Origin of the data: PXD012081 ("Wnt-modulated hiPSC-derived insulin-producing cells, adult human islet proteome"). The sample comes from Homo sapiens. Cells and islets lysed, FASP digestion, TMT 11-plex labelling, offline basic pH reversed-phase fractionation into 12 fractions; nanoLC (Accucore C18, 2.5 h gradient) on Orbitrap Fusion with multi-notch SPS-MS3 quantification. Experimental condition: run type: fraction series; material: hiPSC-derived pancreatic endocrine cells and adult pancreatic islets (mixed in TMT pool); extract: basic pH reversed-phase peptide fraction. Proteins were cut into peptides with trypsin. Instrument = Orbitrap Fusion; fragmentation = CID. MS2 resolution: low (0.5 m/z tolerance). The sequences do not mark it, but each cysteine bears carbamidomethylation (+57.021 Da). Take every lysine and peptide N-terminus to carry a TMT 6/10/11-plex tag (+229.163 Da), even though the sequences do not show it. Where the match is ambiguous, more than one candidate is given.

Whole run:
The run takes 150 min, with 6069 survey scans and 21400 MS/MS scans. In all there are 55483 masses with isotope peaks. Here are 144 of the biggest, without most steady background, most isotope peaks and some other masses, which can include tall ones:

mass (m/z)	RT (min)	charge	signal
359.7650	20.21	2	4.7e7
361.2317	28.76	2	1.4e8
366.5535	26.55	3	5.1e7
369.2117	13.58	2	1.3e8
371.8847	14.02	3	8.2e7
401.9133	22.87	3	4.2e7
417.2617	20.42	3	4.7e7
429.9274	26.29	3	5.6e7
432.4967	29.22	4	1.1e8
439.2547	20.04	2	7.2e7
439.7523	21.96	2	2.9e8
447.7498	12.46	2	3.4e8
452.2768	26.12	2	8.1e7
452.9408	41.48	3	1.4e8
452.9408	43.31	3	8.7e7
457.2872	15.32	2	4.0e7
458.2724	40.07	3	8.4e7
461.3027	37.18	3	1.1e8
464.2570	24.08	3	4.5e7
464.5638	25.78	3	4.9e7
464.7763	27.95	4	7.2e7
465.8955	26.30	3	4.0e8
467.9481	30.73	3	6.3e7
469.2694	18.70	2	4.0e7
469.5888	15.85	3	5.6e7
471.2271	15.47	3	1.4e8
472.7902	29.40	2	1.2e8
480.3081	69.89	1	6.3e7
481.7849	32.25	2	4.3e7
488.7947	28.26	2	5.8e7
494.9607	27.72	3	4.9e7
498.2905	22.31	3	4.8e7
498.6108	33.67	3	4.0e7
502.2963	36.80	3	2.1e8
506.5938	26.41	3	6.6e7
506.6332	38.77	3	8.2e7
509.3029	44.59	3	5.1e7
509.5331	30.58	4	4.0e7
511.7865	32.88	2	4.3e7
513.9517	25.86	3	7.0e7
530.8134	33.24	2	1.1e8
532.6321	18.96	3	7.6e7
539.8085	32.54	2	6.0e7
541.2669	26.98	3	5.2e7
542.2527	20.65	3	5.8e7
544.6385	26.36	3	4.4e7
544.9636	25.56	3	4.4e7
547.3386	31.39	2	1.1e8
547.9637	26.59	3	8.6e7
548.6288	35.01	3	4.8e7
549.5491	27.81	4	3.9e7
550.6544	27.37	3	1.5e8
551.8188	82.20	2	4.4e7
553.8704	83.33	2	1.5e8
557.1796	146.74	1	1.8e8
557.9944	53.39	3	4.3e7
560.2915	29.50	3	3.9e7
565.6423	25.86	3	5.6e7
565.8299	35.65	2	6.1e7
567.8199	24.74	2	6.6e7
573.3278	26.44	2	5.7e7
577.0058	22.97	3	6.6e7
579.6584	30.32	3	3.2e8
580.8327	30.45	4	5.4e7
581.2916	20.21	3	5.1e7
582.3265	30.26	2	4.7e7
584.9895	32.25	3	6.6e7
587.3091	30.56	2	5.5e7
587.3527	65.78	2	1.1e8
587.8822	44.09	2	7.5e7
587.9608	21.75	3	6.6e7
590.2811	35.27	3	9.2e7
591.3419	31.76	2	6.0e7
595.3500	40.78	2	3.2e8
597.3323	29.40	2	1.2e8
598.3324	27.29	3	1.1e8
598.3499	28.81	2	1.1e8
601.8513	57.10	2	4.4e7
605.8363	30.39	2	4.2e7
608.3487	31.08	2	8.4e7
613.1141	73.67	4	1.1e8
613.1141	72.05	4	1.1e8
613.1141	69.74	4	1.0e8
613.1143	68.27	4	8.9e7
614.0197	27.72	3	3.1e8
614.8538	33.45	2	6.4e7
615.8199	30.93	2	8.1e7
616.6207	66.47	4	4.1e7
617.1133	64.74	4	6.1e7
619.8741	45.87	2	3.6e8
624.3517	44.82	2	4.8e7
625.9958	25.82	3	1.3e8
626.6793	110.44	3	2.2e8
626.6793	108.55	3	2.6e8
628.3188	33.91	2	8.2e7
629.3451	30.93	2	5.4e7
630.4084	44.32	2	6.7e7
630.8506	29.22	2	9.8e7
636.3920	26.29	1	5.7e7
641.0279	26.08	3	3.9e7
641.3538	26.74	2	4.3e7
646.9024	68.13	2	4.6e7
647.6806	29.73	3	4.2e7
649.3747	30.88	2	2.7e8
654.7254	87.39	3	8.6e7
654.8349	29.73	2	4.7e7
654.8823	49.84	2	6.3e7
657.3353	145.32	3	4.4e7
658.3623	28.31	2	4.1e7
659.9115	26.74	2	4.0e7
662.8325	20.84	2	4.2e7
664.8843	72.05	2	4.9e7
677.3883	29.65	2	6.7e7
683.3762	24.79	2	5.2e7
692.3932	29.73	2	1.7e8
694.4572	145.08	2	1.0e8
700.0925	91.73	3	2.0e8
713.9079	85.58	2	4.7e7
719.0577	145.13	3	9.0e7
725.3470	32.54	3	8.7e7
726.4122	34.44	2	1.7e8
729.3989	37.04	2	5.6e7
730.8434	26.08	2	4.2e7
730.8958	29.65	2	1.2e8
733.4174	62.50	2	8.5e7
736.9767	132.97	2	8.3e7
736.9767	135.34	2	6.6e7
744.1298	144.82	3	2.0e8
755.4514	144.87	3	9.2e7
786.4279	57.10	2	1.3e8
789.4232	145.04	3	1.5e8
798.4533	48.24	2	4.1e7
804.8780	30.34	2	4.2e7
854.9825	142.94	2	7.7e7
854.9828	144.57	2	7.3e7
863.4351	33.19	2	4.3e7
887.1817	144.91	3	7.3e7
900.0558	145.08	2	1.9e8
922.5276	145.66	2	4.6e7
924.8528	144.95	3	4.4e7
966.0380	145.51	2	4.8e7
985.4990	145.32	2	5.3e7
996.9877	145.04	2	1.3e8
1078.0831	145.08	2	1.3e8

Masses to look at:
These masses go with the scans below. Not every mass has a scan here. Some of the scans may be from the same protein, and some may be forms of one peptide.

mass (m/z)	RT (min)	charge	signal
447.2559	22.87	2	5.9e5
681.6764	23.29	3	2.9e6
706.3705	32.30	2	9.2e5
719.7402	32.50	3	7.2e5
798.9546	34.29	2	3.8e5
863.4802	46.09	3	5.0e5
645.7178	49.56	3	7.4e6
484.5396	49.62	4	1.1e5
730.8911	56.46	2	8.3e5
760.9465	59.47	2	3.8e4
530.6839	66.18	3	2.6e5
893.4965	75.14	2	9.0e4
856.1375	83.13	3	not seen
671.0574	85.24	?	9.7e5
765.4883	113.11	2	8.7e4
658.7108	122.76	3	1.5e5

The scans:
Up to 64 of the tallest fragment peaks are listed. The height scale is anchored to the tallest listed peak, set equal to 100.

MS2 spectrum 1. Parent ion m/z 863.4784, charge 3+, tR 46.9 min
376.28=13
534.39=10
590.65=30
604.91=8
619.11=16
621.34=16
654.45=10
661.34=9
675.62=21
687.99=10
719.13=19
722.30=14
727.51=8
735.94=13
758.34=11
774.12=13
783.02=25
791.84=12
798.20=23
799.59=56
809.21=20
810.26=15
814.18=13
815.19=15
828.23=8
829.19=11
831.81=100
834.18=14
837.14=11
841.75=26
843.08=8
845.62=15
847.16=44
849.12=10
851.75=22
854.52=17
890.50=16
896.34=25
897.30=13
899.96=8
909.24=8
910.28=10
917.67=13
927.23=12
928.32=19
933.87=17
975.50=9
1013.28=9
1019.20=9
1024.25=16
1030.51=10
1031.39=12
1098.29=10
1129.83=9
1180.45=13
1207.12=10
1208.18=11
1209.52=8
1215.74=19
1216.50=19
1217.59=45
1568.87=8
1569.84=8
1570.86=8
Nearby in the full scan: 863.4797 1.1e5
What it could be:
1. TTNKFEGLSQQSSTSSAK [0.99]
From: Arf-GAP with SH3 domain, ANK repeat and PH domain-containing protein 1 (ASAP1, Q9ULH1)
Identified fragments:
- 376.28: y_1
- 534.39: y_3
- 621.34: y_4
- 719.13: b_9^2
- 722.30: y_5
- 783.02: b_10^2
- 809.21: y_6
- 843.08: y_14^2
- 847.16: b_11^2
- 890.50: b_12^2
- 896.34: y_7
- 897.30: y_7 iso1
- 933.87: b_13^2
- 975.50: b_14-H2O^2
- 1024.25: y_8
- 1129.83: y_17^2

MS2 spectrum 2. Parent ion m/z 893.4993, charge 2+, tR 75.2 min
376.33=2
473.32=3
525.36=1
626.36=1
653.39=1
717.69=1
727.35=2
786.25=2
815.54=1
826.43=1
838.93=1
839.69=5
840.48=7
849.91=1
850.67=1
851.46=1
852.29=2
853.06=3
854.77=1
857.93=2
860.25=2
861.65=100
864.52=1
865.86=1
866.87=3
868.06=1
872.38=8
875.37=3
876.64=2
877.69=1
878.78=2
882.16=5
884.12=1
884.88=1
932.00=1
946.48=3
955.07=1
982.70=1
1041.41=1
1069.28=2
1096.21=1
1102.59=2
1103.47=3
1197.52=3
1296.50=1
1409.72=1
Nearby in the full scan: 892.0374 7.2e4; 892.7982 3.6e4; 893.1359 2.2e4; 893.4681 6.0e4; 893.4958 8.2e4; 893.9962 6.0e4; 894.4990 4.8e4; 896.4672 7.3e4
What it could be:
1. M(ox)LVQNDITSYK [0.90]
From: Acyl-coenzyme A synthetase ACSM3, mitochondrial (ACSM3, Q53FZ2)
Identified fragments:
- 473.32: b_2-NH3
- 840.48: y_5
- 946.48: b_6
- 1197.52: y_8

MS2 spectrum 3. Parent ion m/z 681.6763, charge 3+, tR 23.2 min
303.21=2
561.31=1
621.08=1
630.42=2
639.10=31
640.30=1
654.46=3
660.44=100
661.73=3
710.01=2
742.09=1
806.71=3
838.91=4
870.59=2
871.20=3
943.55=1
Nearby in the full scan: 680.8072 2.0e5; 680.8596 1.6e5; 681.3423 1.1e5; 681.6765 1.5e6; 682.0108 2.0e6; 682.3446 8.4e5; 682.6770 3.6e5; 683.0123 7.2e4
What it could be:
1. M(ox)M(ox)TKEELEEEQR [0.90]
From: Matrix-remodeling-associated protein 7 (MXRA7, P84157)
Identified fragments:
- 303.21: y_2
- 806.71: b_9^2
- 871.20: b_10^2

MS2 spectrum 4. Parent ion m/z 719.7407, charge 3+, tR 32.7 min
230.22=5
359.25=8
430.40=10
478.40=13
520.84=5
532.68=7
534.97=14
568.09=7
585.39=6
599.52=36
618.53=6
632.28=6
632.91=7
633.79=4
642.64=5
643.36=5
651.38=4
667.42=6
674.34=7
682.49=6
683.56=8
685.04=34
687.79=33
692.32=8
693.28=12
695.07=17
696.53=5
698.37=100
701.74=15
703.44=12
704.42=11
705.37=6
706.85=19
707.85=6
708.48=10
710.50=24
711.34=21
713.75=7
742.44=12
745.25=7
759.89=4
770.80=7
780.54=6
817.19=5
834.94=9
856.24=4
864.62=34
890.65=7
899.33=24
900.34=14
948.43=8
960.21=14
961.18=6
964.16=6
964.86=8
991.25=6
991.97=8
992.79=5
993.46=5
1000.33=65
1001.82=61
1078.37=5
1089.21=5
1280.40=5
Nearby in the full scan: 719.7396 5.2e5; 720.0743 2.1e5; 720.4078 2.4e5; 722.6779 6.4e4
What it could be:
1. EAPAKLESQAGQQVSR [0.99]
From: Tuberin (TSC2, P49815)
Identified fragments:
- 359.25: b_1
- 430.40: b_2
- 478.40: b_5^2
- 534.97: b_6^2
- 599.52: b_7^2
- 674.34: y_6
- 698.37: b_9-H2O^2 or b_9-NH3^2
- 706.85: b_9^2
- 742.44: b_10^2
- 745.25: y_7
- 780.54: y_12^2
- 834.94: b_12^2
- 864.62: y_14^2
- 899.33: b_13^2
- 948.43: b_14^2
- 991.97: b_15^2

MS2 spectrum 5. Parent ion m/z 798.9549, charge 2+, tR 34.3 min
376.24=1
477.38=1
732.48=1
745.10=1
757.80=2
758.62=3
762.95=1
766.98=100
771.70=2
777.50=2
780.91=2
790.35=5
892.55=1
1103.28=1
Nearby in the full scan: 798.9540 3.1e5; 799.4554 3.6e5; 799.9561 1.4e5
What it could be:
1. SIM(ox)QSNTLTK [0.90]
From: Serine/threonine-protein kinase MRCK beta (CDC42BPB, Q9Y5S2)
Identified fragments:
- 376.24: y_1
- 477.38: y_2

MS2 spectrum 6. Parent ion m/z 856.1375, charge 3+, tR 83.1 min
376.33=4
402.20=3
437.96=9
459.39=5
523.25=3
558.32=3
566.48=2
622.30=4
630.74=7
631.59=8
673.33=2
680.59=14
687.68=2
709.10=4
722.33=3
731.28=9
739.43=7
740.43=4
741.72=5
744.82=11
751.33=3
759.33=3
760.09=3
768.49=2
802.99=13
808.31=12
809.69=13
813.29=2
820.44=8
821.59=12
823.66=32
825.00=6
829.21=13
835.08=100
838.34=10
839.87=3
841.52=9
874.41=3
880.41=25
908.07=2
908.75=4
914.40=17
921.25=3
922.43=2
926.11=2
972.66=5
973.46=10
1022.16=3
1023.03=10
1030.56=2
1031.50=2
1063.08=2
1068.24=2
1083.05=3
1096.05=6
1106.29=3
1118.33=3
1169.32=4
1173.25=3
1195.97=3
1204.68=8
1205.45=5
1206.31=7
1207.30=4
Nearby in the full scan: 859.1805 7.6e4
What it could be:
1. GDKDGSLEVTGQLGEVM(ox)K [0.99]
From: Lon protease homolog, mitochondrial (LONP1, P36776)
Identified fragments:
- 402.20: b_2
- 437.96: b_4^2
- 523.25: y_2
- 622.30: y_3
- 680.59: b_9^2
- 751.33: y_4
- 808.31: y_5
- 809.69: y_13-H2O^2
- 823.66: b_12^2
- 838.34: y_14-H2O^2 or y_14-NH3^2
- 874.41: b_4
- 880.41: b_13^2
- 914.40: b_5-NH3
- 973.46: b_15^2
- 1023.03: b_16^2
- 1083.05: y_16^2
- 1096.05: b_17^2

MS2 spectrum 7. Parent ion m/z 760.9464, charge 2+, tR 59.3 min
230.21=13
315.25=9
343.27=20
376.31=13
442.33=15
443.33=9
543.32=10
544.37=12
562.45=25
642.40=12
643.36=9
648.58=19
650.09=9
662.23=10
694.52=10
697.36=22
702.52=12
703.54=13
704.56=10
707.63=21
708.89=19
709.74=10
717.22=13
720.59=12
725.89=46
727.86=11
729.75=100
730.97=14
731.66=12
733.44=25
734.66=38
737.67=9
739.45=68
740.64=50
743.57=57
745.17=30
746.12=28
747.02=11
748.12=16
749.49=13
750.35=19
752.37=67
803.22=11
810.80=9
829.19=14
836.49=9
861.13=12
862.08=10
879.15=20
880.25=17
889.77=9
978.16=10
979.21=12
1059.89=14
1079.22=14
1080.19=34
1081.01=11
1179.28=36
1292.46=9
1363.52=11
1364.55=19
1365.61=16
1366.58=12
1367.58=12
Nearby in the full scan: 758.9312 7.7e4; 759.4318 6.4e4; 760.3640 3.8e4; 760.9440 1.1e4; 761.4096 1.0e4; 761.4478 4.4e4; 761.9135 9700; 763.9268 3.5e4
What it could be:
1. LVTVTTSVGTGTR [0.90]
From: Tuberin (TSC2, P49815)
Identified fragments:
- 315.25: a_1
- 343.27: b_1
- 442.33: b_2
- 543.32: b_3
- 642.40: b_4
- 743.57: b_5
- 752.37: p-H2O^2

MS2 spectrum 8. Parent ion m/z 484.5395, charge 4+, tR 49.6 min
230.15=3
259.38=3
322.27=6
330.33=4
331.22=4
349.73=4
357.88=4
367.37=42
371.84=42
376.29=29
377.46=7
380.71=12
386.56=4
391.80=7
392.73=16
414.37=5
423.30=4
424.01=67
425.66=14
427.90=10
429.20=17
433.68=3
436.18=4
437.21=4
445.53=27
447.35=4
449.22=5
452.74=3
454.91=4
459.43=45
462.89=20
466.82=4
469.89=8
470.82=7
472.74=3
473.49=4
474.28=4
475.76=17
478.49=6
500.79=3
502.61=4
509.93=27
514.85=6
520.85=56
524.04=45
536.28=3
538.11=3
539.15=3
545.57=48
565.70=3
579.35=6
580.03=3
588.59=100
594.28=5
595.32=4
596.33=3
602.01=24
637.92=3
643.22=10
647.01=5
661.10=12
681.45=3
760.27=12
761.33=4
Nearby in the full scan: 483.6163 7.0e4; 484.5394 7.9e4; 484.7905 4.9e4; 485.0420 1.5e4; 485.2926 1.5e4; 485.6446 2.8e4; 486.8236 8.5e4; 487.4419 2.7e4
What it could be:
1. ESQSVEEALKK [0.99]
From: GMP synthase [glutamine-hydrolyzing] (GMPS, P49915)
Identified fragments:
- 367.37: y_2^2
- 371.84: b_5-H2O^2
- 376.29: y_1
- 377.46: y_1 iso1
- 380.71: b_5^2
- 392.73: y_6^3
- 424.01: y_3^2
- 425.66: y_7^3
- 445.53: b_6^2
- 459.43: y_4^2
- 509.93: b_7^2
- 524.04: y_5^2
- 545.57: b_8^2
- 588.59: y_6^2
- 602.01: b_9^2
- 643.22: b_4-H2O
- 661.10: b_4
- 760.27: b_5
- 761.33: b_5 iso1

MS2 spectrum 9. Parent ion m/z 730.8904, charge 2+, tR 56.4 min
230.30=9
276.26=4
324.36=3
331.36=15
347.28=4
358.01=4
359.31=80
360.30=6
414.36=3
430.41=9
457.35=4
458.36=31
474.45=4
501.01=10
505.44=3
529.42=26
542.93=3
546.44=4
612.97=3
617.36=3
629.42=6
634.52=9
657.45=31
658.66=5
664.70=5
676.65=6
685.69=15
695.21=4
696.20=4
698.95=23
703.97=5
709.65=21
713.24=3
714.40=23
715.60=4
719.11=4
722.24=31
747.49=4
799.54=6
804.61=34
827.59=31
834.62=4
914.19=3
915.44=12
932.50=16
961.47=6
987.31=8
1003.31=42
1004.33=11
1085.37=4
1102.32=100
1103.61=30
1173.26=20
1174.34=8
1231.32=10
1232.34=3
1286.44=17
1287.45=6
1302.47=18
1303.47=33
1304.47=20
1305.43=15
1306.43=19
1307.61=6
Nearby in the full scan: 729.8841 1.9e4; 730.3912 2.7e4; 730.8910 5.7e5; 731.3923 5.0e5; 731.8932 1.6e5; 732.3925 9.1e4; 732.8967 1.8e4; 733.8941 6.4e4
What it could be:
1. EVAQGLCDAIR [0.99]
From: NAD(+) hydrolase SARM1 (SARM1, Q6SZW1)
Identified fragments:
- 331.36: a_1
- 359.31: y_3 or b_1
- 430.41: a_2
- 457.35: y_4-NH3
- 458.36: b_2
- 474.45: y_4
- 529.42: b_3
- 617.36: y_5-NH3
- 629.42: a_4
- 634.52: y_5
- 657.45: b_4
- 714.40: b_5
- 722.24: p-H2O^2
- 747.49: y_6
- 799.54: a_6
- 804.61: y_7
- 827.59: b_6
- 915.44: y_8-NH3
- 932.50: y_8
- 1003.31: y_9
- 1004.33: y_9 iso1
- 1102.32: y_10 or b_8

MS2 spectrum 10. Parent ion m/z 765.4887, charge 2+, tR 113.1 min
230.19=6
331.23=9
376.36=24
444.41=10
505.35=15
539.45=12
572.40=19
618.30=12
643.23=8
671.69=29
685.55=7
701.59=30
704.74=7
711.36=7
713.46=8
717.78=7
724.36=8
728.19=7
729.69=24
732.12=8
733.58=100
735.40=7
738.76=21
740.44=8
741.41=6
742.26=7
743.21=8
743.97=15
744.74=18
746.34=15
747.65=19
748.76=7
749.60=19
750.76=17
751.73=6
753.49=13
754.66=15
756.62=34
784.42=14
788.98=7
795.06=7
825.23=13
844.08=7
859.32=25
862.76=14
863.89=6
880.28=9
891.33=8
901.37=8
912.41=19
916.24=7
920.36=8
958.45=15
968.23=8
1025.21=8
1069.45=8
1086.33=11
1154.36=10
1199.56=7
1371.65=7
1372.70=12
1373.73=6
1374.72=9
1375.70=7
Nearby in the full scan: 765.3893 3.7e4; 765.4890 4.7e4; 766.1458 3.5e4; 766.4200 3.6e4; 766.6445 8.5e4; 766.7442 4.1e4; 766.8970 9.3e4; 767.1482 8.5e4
What it could be:
1. TIQVLQIEK [0.99]
From: Thyroid receptor-interacting protein 11 (TRIP11, Q15643)
Identified fragments:
- 331.23: b_1
- 376.36: y_1
- 444.41: b_2
- 505.35: y_2
- 572.40: b_3
- 618.30: y_3
- 746.34: y_4
- 756.62: p-H2O^2
- 784.42: b_5
- 859.32: y_5
- 912.41: b_6
- 958.45: y_6
- 1154.36: b_8
- 1199.56: y_8

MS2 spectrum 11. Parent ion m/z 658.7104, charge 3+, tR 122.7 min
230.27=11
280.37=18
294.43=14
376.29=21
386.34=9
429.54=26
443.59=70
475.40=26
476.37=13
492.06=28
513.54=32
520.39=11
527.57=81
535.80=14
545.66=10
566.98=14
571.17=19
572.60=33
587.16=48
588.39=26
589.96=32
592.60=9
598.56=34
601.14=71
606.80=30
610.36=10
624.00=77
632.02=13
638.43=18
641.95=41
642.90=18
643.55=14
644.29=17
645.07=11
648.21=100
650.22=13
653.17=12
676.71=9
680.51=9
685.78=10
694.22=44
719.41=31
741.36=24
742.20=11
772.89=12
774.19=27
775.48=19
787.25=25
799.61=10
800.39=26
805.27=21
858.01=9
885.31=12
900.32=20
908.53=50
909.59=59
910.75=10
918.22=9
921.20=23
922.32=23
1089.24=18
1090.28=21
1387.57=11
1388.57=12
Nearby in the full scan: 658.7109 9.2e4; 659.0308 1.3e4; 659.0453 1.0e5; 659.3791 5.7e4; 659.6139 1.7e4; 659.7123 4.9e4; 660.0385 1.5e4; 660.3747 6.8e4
What it could be:
1. KPSNPAFWWINR [0.99]
From: Acyl-coenzyme A synthetase ACSM3, mitochondrial (ACSM3, Q53FZ2)
Identified fragments:
- 294.43: b_1^2 or y_4^2
- 386.34: b_3^2
- 443.59: b_4^2
- 527.57: b_6^2
- 545.66: y_8^2
- 571.17: y_4-NH3
- 587.16: b_1
- 601.14: b_7^2
- 694.22: y_11^2 or b_8^2
- 774.19: y_5
- 787.25: b_9^2
- 885.31: b_4
- 900.32: b_11^2
- 921.20: y_6
- 1089.24: y_8
- 1387.57: y_11
- 1388.57: y_11 iso1

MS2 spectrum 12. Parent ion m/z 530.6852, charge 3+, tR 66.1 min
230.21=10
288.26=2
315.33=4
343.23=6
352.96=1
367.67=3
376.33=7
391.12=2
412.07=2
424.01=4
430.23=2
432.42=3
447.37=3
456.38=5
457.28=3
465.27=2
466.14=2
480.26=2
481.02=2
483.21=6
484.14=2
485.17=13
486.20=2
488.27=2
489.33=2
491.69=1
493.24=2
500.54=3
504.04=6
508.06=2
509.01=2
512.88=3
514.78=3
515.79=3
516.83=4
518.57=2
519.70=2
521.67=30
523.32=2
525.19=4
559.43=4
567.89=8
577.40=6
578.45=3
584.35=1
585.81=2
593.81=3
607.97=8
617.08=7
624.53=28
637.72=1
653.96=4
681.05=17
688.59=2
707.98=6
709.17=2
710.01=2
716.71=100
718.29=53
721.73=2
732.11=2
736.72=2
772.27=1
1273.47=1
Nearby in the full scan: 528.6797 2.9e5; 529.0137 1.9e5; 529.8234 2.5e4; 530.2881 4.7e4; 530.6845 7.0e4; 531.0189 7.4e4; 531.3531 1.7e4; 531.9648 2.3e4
What it could be:
1. IIQCLKK [0.99]
From: Lon protease homolog, mitochondrial (LONP1, P36776)
Identified fragments:
- 315.33: a_1
- 343.23: b_1
- 376.33: y_1
- 424.01: y_3^2
- 456.38: b_2
- 504.04: y_4^2
- 567.89: y_5^2
- 607.97: b_6^2
- 624.53: y_6^2

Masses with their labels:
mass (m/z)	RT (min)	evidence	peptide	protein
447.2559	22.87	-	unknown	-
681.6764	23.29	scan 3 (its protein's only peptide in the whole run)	M(ox)M(ox)TKEELEEEQR	MXRA7 (rests on one peptide)
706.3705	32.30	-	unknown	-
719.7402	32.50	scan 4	EAPAKLESQAGQQVSR	TSC2
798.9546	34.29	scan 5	SIM(ox)QSNTLTK	CDC42BPB
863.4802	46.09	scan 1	TTNKFEGLSQQSSTSSAK	ASAP1
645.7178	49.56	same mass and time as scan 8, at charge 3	ESQSVEEALKK	GMPS
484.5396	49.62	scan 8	ESQSVEEALKK	GMPS
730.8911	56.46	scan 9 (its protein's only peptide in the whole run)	EVAQGLCDAIR	SARM1 (rests on one peptide)
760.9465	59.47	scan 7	LVTVTTSVGTGTR	TSC2
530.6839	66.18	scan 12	IIQCLKK	LONP1
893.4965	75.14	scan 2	M(ox)LVQNDITSYK	ACSM3
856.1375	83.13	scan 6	GDKDGSLEVTGQLGEVM(ox)K	LONP1
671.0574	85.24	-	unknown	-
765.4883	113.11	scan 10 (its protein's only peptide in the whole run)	TIQVLQIEK	TRIP11 (rests on one peptide)
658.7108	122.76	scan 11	KPSNPAFWWINR	ACSM3

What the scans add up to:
- Scans 2 and 11: 2 peptides of Acyl-coenzyme A synthetase ACSM3, mitochondrial (ACSM3, Q53FZ2). These scans cover residues 77-88 and 332-342 of its 586 residues.
- Scans 4 and 7: 2 peptides of Tuberin (TSC2, P49815). These scans cover residues 1066-1078 and 1107-1122 of its 1807 residues.
- Scans 6 and 12: 2 peptides of Lon protease homolog, mitochondrial (LONP1, P36776). These scans cover residues 573-579 and 794-811 of its 959 residues.